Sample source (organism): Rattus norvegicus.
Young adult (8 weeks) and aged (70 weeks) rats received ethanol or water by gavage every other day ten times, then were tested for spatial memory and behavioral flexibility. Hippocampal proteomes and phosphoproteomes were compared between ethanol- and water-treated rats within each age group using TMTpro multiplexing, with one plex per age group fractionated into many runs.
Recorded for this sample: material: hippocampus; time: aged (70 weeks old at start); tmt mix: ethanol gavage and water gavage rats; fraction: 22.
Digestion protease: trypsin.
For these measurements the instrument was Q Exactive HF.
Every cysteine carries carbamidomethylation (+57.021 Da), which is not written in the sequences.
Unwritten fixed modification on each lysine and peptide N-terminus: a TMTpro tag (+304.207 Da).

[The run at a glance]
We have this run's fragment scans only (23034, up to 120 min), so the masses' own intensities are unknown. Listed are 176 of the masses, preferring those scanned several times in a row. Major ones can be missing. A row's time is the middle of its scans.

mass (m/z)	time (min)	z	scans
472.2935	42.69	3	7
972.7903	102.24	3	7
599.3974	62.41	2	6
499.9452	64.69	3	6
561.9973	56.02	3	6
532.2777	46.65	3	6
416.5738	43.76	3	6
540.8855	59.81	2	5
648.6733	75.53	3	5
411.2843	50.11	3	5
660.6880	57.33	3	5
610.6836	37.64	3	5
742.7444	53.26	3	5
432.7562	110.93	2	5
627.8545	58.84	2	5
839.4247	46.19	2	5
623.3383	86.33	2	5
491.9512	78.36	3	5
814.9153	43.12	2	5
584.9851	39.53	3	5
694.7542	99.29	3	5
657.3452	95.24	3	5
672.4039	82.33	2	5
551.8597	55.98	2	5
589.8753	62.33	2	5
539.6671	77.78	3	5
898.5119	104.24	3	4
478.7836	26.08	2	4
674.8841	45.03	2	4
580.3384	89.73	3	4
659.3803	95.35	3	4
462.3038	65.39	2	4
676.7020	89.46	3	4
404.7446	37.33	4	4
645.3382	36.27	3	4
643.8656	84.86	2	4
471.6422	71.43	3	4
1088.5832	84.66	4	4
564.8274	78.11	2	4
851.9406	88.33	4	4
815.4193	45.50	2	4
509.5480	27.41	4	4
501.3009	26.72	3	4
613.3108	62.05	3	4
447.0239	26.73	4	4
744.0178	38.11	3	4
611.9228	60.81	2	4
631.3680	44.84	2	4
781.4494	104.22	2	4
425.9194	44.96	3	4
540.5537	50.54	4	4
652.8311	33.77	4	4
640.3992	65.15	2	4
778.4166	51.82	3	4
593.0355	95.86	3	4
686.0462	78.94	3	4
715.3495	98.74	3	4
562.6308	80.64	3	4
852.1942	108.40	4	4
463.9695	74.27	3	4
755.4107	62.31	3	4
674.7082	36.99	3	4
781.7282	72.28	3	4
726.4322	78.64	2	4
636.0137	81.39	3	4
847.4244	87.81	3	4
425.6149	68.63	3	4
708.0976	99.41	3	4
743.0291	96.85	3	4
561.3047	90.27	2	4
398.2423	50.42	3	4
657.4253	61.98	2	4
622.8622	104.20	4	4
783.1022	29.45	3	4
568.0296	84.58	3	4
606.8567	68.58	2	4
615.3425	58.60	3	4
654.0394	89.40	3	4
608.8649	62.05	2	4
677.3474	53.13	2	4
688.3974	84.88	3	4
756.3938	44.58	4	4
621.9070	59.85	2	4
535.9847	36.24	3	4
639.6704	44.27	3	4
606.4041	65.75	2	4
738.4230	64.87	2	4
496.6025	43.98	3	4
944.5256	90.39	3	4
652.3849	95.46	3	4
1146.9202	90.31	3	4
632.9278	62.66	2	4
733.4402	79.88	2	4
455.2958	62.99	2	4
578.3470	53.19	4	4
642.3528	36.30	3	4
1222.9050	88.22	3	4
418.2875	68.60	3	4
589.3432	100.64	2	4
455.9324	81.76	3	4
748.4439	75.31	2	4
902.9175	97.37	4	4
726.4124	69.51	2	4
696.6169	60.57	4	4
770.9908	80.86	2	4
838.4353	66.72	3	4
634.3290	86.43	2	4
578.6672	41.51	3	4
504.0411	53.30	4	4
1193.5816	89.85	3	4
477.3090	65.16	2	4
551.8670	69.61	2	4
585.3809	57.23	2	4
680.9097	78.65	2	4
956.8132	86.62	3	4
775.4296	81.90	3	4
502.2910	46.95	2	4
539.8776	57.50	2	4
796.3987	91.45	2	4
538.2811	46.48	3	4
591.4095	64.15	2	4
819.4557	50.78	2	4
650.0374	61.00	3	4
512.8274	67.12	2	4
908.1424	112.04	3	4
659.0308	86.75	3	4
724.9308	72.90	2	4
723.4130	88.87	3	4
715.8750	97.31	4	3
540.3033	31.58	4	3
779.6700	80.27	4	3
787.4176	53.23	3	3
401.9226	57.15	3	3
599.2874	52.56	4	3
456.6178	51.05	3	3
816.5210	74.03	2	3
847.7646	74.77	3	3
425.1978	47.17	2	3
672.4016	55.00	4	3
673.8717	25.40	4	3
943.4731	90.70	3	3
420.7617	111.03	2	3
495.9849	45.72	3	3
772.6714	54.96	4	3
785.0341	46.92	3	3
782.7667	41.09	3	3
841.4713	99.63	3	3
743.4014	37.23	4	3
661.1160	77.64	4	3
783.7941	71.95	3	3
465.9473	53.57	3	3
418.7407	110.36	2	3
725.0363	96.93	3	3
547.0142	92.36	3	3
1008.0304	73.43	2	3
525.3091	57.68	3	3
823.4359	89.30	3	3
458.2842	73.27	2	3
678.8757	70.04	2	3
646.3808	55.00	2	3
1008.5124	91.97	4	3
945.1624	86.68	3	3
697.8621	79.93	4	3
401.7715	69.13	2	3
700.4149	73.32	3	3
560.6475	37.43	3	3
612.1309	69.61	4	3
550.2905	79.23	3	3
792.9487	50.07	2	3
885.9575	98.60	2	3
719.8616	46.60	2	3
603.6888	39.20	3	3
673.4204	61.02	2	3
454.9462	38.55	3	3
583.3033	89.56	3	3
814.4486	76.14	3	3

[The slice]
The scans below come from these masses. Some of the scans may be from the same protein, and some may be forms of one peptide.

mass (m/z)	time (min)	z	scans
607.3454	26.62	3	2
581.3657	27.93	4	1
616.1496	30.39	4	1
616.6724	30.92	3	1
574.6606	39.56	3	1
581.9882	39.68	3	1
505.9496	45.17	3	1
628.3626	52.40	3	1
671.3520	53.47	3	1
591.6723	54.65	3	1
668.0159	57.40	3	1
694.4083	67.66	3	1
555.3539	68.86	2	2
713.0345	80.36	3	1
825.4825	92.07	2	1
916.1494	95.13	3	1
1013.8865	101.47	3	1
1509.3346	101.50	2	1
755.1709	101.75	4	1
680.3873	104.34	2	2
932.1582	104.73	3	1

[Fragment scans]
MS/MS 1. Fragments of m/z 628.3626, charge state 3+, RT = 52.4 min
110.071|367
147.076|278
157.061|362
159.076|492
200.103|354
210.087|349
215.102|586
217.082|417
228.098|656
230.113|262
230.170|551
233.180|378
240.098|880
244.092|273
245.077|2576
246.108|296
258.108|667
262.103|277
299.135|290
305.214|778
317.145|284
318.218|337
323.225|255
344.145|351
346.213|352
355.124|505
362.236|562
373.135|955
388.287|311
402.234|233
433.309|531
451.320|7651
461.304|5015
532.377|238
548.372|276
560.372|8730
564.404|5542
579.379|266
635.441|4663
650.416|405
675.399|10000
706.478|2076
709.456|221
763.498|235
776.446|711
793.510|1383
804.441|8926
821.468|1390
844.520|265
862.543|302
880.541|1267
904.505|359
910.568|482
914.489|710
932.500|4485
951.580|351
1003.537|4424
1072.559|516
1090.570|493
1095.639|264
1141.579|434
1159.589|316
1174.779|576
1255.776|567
Top hit: GVVDEQASSAALK
ID confidence: near certain
Close rivals: n/a
Ion assignments: 159.08 [internal AS] | 200.10 [internal QA] | 215.10 [internal VD] | 217.08 [internal DE-28] | 228.10 [internal ASS-18] | 230.11 [internal SAA] | 240.10 [internal EQ-18] | 245.08 [internal DE] | 246.11 [internal ASS] | 258.11 [internal EQ] | 305.21 [cleaved tag] | 317.15 [internal ASSA] | 344.15 [internal VDE] | 355.12 [internal DEQ-18] | 362.24 [b1] | 373.14 [internal DEQ] | 433.31 [a2] | 451.32 [y1] | 461.30 [b2] | 532.38 [a3] | 560.37 [b3] | 564.40 [y2] | 635.44 [y3] | 675.40 [b4] | 706.48 [y4] | 776.45 [a5] | 793.51 [y5] | 804.44 [b5] | 880.54 [y6] | 904.51 [a6] | 914.49 [b6-18] | 932.50 [b6] | 951.58 [y7] | 1003.54 [b7] | 1072.56 [b8-18] | 1090.57 [b8] | 1159.59 [b9-18]

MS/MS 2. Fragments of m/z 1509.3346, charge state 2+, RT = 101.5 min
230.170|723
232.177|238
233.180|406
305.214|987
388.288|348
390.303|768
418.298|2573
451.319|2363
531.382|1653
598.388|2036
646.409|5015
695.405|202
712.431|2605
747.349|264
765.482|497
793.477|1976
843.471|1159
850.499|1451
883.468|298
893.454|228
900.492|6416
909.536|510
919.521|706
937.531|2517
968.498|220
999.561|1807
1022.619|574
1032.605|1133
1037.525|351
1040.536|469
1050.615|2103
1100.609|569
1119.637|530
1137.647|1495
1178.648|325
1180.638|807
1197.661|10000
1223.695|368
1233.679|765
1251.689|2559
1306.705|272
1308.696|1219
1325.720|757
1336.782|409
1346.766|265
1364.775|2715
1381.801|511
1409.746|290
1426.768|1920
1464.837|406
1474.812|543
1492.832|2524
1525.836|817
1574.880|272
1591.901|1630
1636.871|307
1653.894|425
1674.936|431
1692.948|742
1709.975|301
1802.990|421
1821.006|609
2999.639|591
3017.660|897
Top hit: LLDFGSLSNLQVTQPTVGMNFK
ID confidence: near certain
Close rivals: n/a
Ion assignments: 305.21 [cleaved tag] | 390.30 [a1] | 418.30 [b1] | 451.32 [y1] | 531.38 [b2] | 598.39 [y2] | 646.41 [b3] | 695.41 [y3-17] | 712.43 [y3] | 765.48 [a4] | 793.48 [b4] | 843.47 [y4] | 850.50 [b5] | 883.47 [y5-17] | 900.49 [y5] | 909.54 [a6] | 919.52 [b6-18] | 937.53 [b6] | 999.56 [y6] | 1022.62 [a7] | 1032.61 [b7-18] | 1050.62 [b7] | 1100.61 [y7] | 1119.64 [b8-18] | 1137.65 [b8] | 1180.64 [y8-17] | 1197.66 [y8] | 1223.70 [a9] | 1233.68 [b9-18] | 1251.69 [b9] | 1308.70 [y9-17] | 1325.72 [y9] | 1336.78 [a10] | 1346.77 [b10-18] | 1364.78 [b10] | 1409.75 [y10-17] | 1426.77 [y10] | 1464.84 [a11] | 1474.81 [b11-18] | 1492.83 [b11] | 1525.84 [y11] | 1574.88 [b12-17] | 1591.90 [b12] | 1636.87 [y12-17] | 1653.89 [y12] | 1674.94 [b13-18] | 1692.95 [b13] | 1802.99 [b14-18] | 1821.01 [b14] | 3017.66 [parent]

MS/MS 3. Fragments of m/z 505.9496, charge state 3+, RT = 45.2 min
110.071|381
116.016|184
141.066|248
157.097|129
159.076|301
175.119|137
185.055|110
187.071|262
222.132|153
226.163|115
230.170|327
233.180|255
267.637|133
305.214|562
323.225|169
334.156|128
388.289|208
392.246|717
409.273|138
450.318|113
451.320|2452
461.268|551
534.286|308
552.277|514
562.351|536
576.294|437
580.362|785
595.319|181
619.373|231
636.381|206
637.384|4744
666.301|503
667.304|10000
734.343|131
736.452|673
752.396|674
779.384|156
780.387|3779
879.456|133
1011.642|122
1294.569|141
Top hit: SCDLVGEK
ID confidence: near certain
Close rivals: n/a
Ion assignments: 157.10 [internal VG] | 159.08 [internal GE-28] | 187.07 [internal GE] | 226.16 [y1^2] | 305.21 [cleaved tag] | 392.25 [b1] | 451.32 [y1] | 552.28 [b2] | 562.35 [y2-18] | 580.36 [y2] | 619.37 [y3-18] | 637.38 [y3] | 667.30 [b3] | 736.45 [y4] | 752.40 [a4] | 780.39 [b4] | 879.46 [b5]

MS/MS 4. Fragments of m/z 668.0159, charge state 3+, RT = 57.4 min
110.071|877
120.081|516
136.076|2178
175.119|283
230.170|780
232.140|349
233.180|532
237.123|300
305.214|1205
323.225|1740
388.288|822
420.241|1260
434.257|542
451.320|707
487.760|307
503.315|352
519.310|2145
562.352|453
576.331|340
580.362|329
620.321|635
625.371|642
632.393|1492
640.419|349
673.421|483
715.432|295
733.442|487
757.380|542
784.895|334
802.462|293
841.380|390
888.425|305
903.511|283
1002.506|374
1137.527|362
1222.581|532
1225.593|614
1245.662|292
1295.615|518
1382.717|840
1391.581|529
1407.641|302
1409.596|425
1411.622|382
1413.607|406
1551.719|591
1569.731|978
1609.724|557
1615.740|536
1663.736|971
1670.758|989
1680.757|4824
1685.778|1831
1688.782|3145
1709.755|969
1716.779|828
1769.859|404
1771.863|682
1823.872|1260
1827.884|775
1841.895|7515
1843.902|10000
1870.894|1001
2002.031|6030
Top hit: unassigned

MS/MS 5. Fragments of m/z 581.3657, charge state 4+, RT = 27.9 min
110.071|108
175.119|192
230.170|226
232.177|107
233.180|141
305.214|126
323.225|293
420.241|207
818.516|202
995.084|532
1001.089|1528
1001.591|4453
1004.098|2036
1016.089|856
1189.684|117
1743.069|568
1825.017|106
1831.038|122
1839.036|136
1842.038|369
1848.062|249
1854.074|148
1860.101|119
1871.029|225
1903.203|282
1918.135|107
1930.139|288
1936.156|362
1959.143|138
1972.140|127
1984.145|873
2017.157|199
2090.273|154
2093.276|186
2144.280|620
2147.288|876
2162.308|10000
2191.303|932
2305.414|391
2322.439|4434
Top hit: DKYGKPNKR
ID confidence: very likely
Close rivals: n/a
Ion assignments: 175.12 [y1] | 305.21 [cleaved tag] | 420.24 [b1] | 818.52 [y4] | 1903.20 [y8] | 2322.44 [parent]

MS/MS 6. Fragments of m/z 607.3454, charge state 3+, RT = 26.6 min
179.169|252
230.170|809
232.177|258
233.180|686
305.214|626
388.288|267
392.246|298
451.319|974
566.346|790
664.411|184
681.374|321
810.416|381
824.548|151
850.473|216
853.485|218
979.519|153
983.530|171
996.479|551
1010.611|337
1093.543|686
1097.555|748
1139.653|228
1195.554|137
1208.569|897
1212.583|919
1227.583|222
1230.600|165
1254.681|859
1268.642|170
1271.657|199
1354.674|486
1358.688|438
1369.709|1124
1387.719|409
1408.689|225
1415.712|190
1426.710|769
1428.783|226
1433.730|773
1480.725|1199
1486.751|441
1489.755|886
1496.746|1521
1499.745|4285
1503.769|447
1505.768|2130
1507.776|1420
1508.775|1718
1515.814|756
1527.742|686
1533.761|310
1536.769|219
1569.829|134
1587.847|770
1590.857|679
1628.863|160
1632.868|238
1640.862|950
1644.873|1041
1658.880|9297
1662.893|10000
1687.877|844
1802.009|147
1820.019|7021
Top hit: SKGEEDDK
ID confidence: very likely
Close rivals: n/a
Ion assignments: 305.21 [cleaved tag] | 392.25 [b1] | 451.32 [y1] | 566.35 [y2] | 681.37 [y3] | 810.42 [y4] | 824.55 [b2] | 996.48 [y6] | 1010.61 [b4] | 1139.65 [b5] | 1254.68 [b6] | 1369.71 [b7] | 1428.78 [y7] | 1820.02 [parent]

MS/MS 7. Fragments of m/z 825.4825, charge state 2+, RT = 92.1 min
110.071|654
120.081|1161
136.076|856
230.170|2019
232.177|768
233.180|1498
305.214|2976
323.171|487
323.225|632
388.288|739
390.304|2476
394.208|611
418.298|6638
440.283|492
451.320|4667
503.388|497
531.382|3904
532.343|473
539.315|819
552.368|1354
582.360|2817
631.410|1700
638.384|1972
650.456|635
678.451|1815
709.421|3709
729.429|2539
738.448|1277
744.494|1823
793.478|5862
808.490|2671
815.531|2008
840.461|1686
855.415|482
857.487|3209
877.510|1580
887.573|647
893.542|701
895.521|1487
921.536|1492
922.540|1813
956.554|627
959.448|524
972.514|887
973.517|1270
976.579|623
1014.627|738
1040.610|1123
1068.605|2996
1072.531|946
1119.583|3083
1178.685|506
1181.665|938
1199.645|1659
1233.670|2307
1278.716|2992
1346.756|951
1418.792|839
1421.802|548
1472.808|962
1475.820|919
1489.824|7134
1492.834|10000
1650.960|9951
Top hit: LLFDQFMK
ID confidence: near certain
Close rivals: n/a
Ion assignments: 120.08 [Imm-F] | 305.21 [cleaved tag] | 390.30 [a1] | 418.30 [b1] | 451.32 [y1] | 503.39 [a2] | 531.38 [b2] | 582.36 [y2] | 650.46 [a3] | 678.45 [b3] | 729.43 [y3] | 793.48 [b4] | 840.46 [y4-17] | 857.49 [y4] | 893.54 [a5] | 921.54 [b5] | 972.51 [y5] | 1040.61 [a6] | 1068.61 [b6] | 1119.58 [y6] | 1199.65 [b7]

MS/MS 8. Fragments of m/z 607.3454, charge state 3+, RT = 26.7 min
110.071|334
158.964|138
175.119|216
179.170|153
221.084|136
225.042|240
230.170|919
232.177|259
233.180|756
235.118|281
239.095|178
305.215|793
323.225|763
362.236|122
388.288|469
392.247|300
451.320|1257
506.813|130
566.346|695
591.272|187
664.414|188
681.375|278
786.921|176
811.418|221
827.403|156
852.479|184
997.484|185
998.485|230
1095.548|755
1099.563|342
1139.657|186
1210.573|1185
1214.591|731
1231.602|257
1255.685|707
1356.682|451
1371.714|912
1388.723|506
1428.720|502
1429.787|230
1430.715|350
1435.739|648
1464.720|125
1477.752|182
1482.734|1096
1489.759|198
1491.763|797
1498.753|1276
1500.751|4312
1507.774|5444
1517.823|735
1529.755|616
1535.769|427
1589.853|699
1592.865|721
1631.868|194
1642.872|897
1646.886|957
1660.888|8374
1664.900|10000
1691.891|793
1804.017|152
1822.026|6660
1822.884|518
The same precursor as scan 6 and at about the same time. Recurring here: scan 6's b1, b5, y1, y2 and y3.
Top hit: SKGEEDDK
ID confidence: very likely
Close rivals: n/a
Ion assignments: 305.22 [cleaved tag] | 392.25 [b1] | 451.32 [y1] | 566.35 [y2] | 681.38 [y3] | 1139.66 [b5]

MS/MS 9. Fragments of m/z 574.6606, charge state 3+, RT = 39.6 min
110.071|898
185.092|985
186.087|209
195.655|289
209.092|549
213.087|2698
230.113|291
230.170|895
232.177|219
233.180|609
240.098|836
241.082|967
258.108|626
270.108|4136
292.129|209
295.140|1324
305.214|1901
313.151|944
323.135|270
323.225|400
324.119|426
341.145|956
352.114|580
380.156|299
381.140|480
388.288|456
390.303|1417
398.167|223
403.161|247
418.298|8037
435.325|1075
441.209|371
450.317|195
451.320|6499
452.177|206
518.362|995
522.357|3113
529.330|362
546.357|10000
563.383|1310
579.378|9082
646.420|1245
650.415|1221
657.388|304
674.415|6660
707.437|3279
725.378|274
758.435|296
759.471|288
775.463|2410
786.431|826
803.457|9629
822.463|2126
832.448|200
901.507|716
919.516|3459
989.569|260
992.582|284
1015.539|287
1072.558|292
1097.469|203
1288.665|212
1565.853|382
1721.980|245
Top hit: LQQEPDGAGAK
ID confidence: near certain
Close rivals: n/a
Ion assignments: 185.09 [internal PD-28] | 186.09 [internal GAG] | 213.09 [internal PD] | 230.11 [internal QE-28] | 240.10 [internal QE-18] | 258.11 [internal QE] | 270.11 [internal PDG] | 305.21 [cleaved tag] | 341.15 [internal PDGA] | 390.30 [a1] | 398.17 [internal PDGAG] | 418.30 [b1] | 451.32 [y1] | 518.36 [a2] | 522.36 [y2] | 529.33 [b2-17] | 546.36 [b2] | 579.38 [y3] | 646.42 [a3] | 650.42 [y4] | 657.39 [b3-17] | 674.42 [b3] | 707.44 [y5] | 775.46 [a4] | 786.43 [b4-17] | 803.46 [b4] | 822.46 [y6] | 901.51 [y7-18] | 919.52 [y7] | 1015.54 [b6] | 1072.56 [b7]

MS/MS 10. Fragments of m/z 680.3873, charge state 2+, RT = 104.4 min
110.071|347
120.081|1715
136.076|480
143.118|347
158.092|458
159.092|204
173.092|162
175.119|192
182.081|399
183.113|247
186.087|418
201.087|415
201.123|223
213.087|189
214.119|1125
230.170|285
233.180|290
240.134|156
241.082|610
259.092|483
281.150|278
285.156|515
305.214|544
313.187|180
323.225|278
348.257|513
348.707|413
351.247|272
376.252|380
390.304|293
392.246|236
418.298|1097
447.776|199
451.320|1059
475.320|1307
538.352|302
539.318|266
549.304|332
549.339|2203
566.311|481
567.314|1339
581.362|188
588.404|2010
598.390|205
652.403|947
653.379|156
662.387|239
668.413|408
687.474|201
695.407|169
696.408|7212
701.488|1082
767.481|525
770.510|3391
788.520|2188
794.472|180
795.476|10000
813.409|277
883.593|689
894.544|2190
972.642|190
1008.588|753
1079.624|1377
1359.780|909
Top hit: IMFVVNAVY
ID confidence: near certain
Close rivals: n/a
Ion assignments: 120.08 [Imm-F] | 136.08 [Imm-Y] | 158.09 [internal NA-28] | 182.08 [y1] | 186.09 [internal NA] | 214.12 [internal VN] | 281.15 [y2] | 285.16 [internal VNA] | 305.21 [cleaved tag] | 313.19 [internal VVN] | 390.30 [a1] | 418.30 [b1] | 549.34 [b2] | 668.41 [a3] | 696.41 [b3] | 767.48 [a4] | 795.48 [b4] | 894.54 [b5] | 1008.59 [b6] | 1079.62 [b7]

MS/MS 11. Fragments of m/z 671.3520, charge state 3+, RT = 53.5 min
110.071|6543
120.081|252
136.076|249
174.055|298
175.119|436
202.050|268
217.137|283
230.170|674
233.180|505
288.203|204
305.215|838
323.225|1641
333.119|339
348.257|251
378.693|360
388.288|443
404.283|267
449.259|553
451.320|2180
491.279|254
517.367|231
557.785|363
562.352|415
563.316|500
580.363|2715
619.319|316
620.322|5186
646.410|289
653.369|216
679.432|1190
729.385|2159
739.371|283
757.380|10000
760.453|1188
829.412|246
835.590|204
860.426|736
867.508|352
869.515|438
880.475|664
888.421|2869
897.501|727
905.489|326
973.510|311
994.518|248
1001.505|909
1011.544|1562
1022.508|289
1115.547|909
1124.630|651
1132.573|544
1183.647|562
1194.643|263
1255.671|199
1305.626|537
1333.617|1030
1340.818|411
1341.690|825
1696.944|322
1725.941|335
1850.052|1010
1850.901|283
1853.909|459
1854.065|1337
Top hit: EGEHMINW(diox)VEK
ID confidence: very likely
Close rivals: n/a
Ion assignments: 110.07 [Imm-H] | 305.22 [cleaved tag] | 333.12 [internal NW(diox)] | 451.32 [y1] | 491.28 [b2] | 562.35 [y2-18] | 580.36 [y2] | 620.32 [b3] | 679.43 [y3] | 729.39 [a4] | 739.37 [b4-18] | 757.38 [b4] | 860.43 [a5] | 880.48 [y4-17] | 888.42 [b5] | 897.50 [y4] | 973.51 [a6] | 994.52 [y5-17] | 1001.51 [b6] | 1011.54 [y5] | 1115.55 [b7] | 1124.63 [y6] | 1255.67 [y7] | 1305.63 [a8] | 1333.62 [b8]

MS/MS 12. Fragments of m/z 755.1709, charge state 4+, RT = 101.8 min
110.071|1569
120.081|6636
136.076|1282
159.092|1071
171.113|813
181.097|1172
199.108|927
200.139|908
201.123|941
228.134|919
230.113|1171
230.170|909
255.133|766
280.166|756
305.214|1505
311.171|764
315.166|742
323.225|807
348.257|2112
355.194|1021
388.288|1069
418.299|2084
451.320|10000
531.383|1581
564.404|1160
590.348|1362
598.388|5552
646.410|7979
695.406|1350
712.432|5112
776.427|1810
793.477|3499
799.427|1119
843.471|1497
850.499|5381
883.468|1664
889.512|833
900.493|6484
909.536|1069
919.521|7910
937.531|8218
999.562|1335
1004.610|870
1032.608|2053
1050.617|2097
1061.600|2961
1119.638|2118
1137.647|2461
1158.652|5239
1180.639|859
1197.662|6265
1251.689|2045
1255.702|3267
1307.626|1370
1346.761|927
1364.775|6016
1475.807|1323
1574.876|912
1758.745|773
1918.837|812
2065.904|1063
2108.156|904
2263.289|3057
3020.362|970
The same neutral mass as scan 2, in a different charge state and at about the same time. Recurring here: scan 2's b10, y1, y2, y3, y4, y5, y6 and y8.
Top hit: LLDFGSLSNLQVTQPTVGMNFK
ID confidence: near certain
Close rivals: n/a
Ion assignments: 120.08 [Imm-F] | 171.11 [internal PT-28] | 181.10 [internal PT-18] | 199.11 [internal PT] | 200.14 [internal NL-28] | 201.12 [internal SL] | 228.13 [internal NL] | 230.11 [internal TQ] | 305.21 [cleaved tag] | 315.17 [internal LSN] | 418.30 [b1] | 451.32 [y1] | 531.38 [b2] | 598.39 [y2] | 646.41 [b3] | 695.41 [y3-17] | 712.43 [y3] | 793.48 [b4] | 843.47 [y4] | 850.50 [b5] | 883.47 [y5-17] | 900.49 [y5] | 909.54 [a6] | 919.52 [b6-18] | 937.53 [b6] | 999.56 [y6] | 1032.61 [b7-18] | 1050.62 [b7] | 1119.64 [b8-18] | 1137.65 [b8] | 1180.64 [y8-17] | 1197.66 [y8] | 1251.69 [b9] | 1346.76 [b10-18] | 1364.78 [b10] | 1475.81 [b11-17] | 1574.88 [b12-17]

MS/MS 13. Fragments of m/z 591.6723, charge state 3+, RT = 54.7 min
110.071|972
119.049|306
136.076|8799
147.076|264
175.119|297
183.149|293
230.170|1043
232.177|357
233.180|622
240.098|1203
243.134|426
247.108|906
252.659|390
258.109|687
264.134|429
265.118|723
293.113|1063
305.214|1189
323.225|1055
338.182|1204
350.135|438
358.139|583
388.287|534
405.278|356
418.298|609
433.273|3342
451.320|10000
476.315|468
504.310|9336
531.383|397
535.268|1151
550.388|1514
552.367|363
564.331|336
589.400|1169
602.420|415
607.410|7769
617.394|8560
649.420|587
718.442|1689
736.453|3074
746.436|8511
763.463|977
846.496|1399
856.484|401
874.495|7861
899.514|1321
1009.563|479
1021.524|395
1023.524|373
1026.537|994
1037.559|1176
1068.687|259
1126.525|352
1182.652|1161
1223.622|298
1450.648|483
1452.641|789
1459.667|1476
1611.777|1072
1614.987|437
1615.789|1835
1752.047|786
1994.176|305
Top hit: QALEQYEGVK
ID confidence: near certain
Close rivals: n/a
Ion assignments: 136.08 [Imm-Y] | 240.10 [internal EQ-18] | 243.13 [internal LE] | 258.11 [internal EQ] | 265.12 [internal YE-28] | 293.11 [internal YE] | 305.21 [cleaved tag] | 350.14 [internal YEG] | 405.28 [a1] | 433.27 [b1] | 451.32 [y1] | 476.32 [a2] | 504.31 [b2] | 550.39 [y2] | 589.40 [a3] | 607.41 [y3] | 617.39 [b3] | 718.44 [y4-18] | 736.45 [y4] | 746.44 [b4] | 846.50 [a5] | 856.48 [b5-18] | 874.50 [b5] | 899.51 [y5] | 1009.56 [y6-18] | 1037.56 [b6] | 1223.62 [b8]

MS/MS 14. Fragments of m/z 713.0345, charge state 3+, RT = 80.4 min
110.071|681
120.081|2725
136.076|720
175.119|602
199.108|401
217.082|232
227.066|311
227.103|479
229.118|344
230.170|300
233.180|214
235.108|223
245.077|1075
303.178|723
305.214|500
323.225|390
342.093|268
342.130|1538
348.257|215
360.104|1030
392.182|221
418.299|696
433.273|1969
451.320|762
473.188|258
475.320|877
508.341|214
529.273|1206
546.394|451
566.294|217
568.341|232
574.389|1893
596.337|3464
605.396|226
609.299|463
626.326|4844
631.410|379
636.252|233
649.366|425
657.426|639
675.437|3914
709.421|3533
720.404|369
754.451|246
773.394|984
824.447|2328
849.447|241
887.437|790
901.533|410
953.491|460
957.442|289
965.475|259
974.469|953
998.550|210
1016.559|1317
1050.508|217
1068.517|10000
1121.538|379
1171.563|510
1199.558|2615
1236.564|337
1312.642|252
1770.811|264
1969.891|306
Top hit: LGVTPEDFSNFPPEQR
ID confidence: near certain
Close rivals: n/a
Ion assignments: 120.08 [Imm-F] | 175.12 [y1] | 303.18 [y2] | 305.21 [cleaved tag] | 342.13 [internal PED] | 418.30 [b1] | 475.32 [b2] | 529.27 [y4] | 546.39 [a3] | 574.39 [b3] | 609.30 [y5-17] | 626.33 [y5] | 657.43 [b4-18] | 675.44 [b4] | 773.39 [y6] | 887.44 [y7] | 901.53 [b6] | 957.44 [y8-17] | 974.47 [y8] | 998.55 [b7-18] | 1016.56 [b7] | 1121.54 [y9] | 1236.56 [y10]

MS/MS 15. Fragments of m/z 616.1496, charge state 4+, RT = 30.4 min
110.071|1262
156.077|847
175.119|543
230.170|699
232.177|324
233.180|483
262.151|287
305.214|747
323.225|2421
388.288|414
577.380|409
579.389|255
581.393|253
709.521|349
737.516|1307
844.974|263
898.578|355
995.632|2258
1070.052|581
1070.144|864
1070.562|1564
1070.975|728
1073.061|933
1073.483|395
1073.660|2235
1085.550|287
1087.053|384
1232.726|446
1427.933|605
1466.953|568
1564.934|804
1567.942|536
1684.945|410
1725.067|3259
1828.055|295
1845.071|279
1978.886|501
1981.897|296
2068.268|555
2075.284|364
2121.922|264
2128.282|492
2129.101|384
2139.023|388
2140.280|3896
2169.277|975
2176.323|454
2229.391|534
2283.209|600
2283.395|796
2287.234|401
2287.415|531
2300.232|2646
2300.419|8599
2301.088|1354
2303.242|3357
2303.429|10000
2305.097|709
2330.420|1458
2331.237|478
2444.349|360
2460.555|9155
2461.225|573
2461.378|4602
Top hit: KPAEKPPPKPR
ID confidence: very likely
Close rivals: n/a
Ion assignments: 175.12 [y1] | 305.21 [cleaved tag] | 709.52 [a1] | 737.52 [b1] | 898.58 [y5] | 995.63 [y6] | 1427.93 [y7] | 1466.95 [b5] | 1725.07 [y10]

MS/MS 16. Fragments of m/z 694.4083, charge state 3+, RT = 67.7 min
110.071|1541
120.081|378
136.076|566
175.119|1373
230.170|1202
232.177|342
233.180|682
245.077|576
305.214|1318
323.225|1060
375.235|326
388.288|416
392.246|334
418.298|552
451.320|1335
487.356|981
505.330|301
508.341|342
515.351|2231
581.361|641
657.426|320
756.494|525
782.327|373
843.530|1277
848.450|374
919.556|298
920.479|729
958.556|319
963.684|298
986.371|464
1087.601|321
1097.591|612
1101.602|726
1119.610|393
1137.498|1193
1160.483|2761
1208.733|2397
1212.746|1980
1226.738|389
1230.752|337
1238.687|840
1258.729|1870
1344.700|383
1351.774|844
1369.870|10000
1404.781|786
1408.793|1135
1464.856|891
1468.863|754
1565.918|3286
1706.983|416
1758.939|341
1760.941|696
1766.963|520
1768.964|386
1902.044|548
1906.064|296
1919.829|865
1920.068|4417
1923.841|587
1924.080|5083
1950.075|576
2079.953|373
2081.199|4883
Top hit: KQEEDLLIEISR
ID confidence: very likely
Close rivals: n/a
Ion assignments: 175.12 [y1] | 305.21 [cleaved tag] | 375.24 [y3] | 843.53 [y7] | 958.56 [y8] | 1087.60 [y9] | 1238.69 [b5] | 1344.70 [y11] | 1351.77 [b6] | 1464.86 [b7] | 1706.98 [b9] | 2081.20 [parent]

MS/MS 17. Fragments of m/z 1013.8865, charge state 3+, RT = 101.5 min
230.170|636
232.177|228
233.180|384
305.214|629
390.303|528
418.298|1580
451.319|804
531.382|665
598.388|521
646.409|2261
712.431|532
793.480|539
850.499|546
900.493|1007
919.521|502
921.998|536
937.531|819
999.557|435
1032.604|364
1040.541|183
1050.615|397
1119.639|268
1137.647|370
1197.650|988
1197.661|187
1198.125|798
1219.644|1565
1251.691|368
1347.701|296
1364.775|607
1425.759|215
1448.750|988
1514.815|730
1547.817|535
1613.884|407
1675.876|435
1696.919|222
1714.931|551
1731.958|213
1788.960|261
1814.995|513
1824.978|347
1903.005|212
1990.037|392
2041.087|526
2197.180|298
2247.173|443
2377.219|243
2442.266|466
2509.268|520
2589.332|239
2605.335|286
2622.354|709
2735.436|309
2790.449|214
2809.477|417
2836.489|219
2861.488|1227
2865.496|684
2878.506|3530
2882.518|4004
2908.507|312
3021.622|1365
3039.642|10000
Top hit: no confident match

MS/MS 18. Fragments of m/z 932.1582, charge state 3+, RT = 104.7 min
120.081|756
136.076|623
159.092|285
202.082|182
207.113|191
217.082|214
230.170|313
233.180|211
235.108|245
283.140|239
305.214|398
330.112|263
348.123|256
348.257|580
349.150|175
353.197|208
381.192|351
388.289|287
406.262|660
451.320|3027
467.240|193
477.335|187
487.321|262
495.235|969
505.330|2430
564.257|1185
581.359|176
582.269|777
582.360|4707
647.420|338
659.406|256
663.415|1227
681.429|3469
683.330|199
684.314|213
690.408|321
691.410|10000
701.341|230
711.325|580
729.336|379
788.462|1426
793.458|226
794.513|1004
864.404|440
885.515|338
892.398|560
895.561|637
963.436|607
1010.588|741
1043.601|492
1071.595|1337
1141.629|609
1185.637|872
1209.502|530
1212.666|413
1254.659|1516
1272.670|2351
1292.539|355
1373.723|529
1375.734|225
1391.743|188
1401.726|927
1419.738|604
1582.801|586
Top hit: TVWPPWNSFYAMDTLVMK
ID confidence: near certain
Close rivals: n/a
Ion assignments: 120.08 [Imm-F] | 136.08 [Imm-Y] | 159.09 [Imm-W] | 202.08 [internal NS] | 207.11 [internal SF-28] | 217.08 [internal DT] | 235.11 [internal SF] | 305.21 [cleaved tag] | 330.11 [internal MDT-18] | 348.12 [internal MDT] | 349.15 [internal NSF] | 381.19 [internal WPP] | 406.26 [b1] | 451.32 [y1] | 477.34 [a2] | 487.32 [b2-18] | 495.24 [internal PPWN] | 505.33 [b2] | 582.27 [internal PPWNS] | 582.36 [y2] | 663.42 [a3] | 681.43 [y3] | 691.41 [b3] | 729.34 [internal PPWNSF] | 788.46 [b4] | 794.51 [y4] | 885.52 [b5] | 895.56 [y5] | 1010.59 [y6] | 1043.60 [a6] | 1071.60 [b6] | 1141.63 [y7] | 1185.64 [b7] | 1212.67 [y8] | 1254.66 [b8-18] | 1272.67 [b8] | 1375.73 [y9] | 1391.74 [a9] | 1401.73 [b9-18] | 1419.74 [b9] | 1582.80 [b10]

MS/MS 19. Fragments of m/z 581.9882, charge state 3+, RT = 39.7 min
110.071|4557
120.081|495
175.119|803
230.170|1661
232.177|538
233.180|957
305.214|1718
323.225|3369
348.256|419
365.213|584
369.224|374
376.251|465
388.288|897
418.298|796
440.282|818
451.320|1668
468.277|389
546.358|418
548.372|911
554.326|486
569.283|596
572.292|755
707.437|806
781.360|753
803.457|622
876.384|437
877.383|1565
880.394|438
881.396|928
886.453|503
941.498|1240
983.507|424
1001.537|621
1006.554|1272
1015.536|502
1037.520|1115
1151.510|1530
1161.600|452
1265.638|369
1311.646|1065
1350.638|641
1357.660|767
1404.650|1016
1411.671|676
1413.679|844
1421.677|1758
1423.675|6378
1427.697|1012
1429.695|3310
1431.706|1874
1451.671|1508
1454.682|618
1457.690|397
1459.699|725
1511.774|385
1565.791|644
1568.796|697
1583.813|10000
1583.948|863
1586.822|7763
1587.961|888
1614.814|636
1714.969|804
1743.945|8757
Top hit: LQQEPDGAGAK and a sodium ion in place of a proton (+21.982 Da), position not fixed by the fragments
ID confidence: toss-up
Close rivals: n/a
Ion assignments: 305.21 [cleaved tag] | 418.30 [b1] | 451.32 [y1] | 546.36 [b2] | 707.44 [y5] | 803.46 [b4] | 941.50 [y7] | 1037.52 [b6] | 1743.95 [parent]

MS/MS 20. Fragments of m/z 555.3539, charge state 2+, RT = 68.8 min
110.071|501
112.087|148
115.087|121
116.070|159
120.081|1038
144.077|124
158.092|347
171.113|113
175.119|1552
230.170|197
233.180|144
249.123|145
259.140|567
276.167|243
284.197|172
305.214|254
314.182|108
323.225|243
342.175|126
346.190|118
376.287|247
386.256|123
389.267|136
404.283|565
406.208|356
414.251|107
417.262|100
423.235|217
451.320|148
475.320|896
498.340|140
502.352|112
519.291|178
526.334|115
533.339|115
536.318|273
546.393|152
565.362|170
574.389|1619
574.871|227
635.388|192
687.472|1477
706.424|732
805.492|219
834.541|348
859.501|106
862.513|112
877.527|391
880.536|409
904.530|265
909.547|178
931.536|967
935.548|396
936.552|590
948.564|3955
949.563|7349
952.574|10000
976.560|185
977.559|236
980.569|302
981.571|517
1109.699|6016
Top hit: VAVLFTR
ID confidence: near certain
Close rivals: n/a
Ion assignments: 112.09 [Imm-R-17] | 120.08 [Imm-F] | 158.09 [y1-17] | 175.12 [y1] | 259.14 [y2-17] | 276.17 [y2] | 284.20 [internal AVL] | 305.21 [cleaved tag] | 376.29 [a1] | 404.28 [b1] | 406.21 [y3-17] | 423.24 [y3] | 475.32 [b2] | 519.29 [y4-17] | 536.32 [y4] | 546.39 [a3] | 574.39 [b3] | 635.39 [y5] | 687.47 [b4] | 706.42 [y6] | 834.54 [b5] | 1109.70 [parent]

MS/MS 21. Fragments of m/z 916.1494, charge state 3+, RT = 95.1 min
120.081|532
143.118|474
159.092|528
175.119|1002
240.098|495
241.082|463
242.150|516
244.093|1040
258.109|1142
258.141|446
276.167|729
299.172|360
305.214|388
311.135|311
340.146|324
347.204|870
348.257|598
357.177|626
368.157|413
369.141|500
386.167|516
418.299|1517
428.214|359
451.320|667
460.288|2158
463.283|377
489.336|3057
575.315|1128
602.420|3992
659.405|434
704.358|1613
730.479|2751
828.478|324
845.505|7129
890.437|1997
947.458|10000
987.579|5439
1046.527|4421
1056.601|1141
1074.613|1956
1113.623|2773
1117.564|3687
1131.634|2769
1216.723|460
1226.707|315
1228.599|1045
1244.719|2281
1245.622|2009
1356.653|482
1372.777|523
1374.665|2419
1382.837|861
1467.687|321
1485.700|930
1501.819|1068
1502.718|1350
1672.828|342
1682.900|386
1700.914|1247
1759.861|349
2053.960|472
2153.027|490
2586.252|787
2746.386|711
Top hit: LALQDAASGLQEQAVGWEDLATR
ID confidence: near certain
Close rivals: n/a
Ion assignments: 159.09 [Imm-W] | 175.12 [y1] | 240.10 [internal QE-18] | 242.15 [internal LQ] | 244.09 [internal QD] | 258.11 [internal QE] | 276.17 [y2] | 299.17 [internal GLQ] | 305.21 [cleaved tag] | 347.20 [y3] | 357.18 [internal LQD] | 368.16 [internal QEQ-18] | 386.17 [internal QEQ] | 418.30 [b1] | 428.21 [internal ALQD] | 460.29 [y4] | 489.34 [b2] | 575.32 [y5] | 602.42 [b3] | 704.36 [y6] | 730.48 [b4] | 828.48 [b5-17] | 845.51 [b5] | 890.44 [y7] | 947.46 [y8] | 987.58 [b7] | 1046.53 [y9] | 1056.60 [b8-18] | 1074.61 [b8] | 1113.62 [b9-18] | 1117.56 [y10] | 1131.63 [b9] | 1216.72 [a10] | 1226.71 [b10-18] | 1228.60 [y11-17] | 1244.72 [b10] | 1245.62 [y11] | 1356.65 [y12-18] | 1372.78 [b11] | 1374.67 [y12] | 1485.70 [y13-17] | 1501.82 [b12] | 1502.72 [y13] | 1672.83 [y15] | 1682.90 [b14-18] | 1700.91 [b14] | 1759.86 [y16]

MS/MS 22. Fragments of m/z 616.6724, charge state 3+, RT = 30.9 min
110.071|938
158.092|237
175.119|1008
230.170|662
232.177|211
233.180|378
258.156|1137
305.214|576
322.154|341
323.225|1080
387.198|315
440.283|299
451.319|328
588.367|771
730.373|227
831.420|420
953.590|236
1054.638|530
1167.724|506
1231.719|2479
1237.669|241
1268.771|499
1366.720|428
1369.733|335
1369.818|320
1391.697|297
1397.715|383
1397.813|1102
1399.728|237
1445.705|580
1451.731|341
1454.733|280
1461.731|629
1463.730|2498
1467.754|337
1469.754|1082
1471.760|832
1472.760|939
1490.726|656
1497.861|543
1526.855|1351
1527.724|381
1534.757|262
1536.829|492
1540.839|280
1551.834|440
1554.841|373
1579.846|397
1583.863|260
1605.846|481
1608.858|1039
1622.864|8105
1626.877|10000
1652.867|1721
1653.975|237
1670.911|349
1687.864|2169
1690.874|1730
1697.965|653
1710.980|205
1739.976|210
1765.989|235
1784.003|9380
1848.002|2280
Top hit: SKETLTEEM(ox)R
ID confidence: very likely
Close rivals: n/a
Ion assignments: 158.09 [y1-17] | 175.12 [y1] | 258.16 [y2-64] | 305.21 [cleaved tag] | 322.15 [y2] | 387.20 [y3-64] | 730.37 [y6-64] | 831.42 [y7-64] | 953.59 [b3] | 1054.64 [b4] | 1167.72 [b5] | 1268.77 [b6] | 1369.82 [a7] | 1397.81 [b7] | 1526.86 [b8] | 1848.00 [parent]

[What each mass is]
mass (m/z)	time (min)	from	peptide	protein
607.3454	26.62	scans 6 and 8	SKGEEDDK	Wdr47
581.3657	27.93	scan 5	DKYGKPNKR	Hdgfl2
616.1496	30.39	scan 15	KPAEKPPPKPR	Hdgfl2
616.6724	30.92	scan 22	SKETLTEEM(ox)R	Ppp1r21
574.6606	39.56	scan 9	LQQEPDGAGAK	Dgkz
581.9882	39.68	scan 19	LQQEPDGAGAK and a sodium ion in place of a proton (+21.982 Da), position not fixed by the fragments (only a guess)	Dgkz, if the peptide is right
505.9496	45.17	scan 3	SCDLVGEK	M6pr
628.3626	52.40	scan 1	GVVDEQASSAALK	Ppp1r21
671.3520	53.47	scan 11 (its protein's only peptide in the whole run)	EGEHMINW(diox)VEK	Atp5pb (rests on one peptide)
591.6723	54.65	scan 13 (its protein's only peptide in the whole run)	QALEQYEGVK	Swap70 (rests on one peptide)
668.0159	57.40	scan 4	unlabelled	-
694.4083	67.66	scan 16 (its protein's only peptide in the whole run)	KQEEDLLIEISR	Chkb (rests on one peptide)
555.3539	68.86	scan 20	VAVLFTR	Grm2 (or a close relative)
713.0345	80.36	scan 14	LGVTPEDFSNFPPEQR	Fnbp1
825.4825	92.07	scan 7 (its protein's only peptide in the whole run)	LLFDQFMK	Them4 (rests on one peptide)
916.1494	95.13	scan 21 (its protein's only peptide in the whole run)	LALQDAASGLQEQAVGWEDLATR	Mmrn2 (rests on one peptide)
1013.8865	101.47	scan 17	unlabelled	-
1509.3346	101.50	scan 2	LLDFGSLSNLQVTQPTVGMNFK	Rps17
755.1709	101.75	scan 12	LLDFGSLSNLQVTQPTVGMNFK	Rps17
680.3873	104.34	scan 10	IMFVVNAVY	Grm2 (or a close relative)
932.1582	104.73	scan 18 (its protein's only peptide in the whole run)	TVWPPWNSFYAMDTLVMK	Tenm2 (rests on one peptide)

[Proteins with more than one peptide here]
- Scans 1 and 22: 2 peptides of Protein phosphatase 1 regulatory subunit 21 (Ppp1r21, F1LYZ8). These scans cover residues 30-42 and 709-718 of its 780 residues.
- Scans 5 and 15: 2 peptides of Hepatoma-derived growth factor-related protein 2 (Hdgfl2, Q925G1). These scans cover residues 66-74 and 280-290 of its 669 residues.
- Scans 10 and 20: 2 peptides of Metabotropic glutamate receptor 2 (Grm2, P31421). These scans cover residues 265-271 and 378-386 of its 872 residues. Each could also come from a close relative.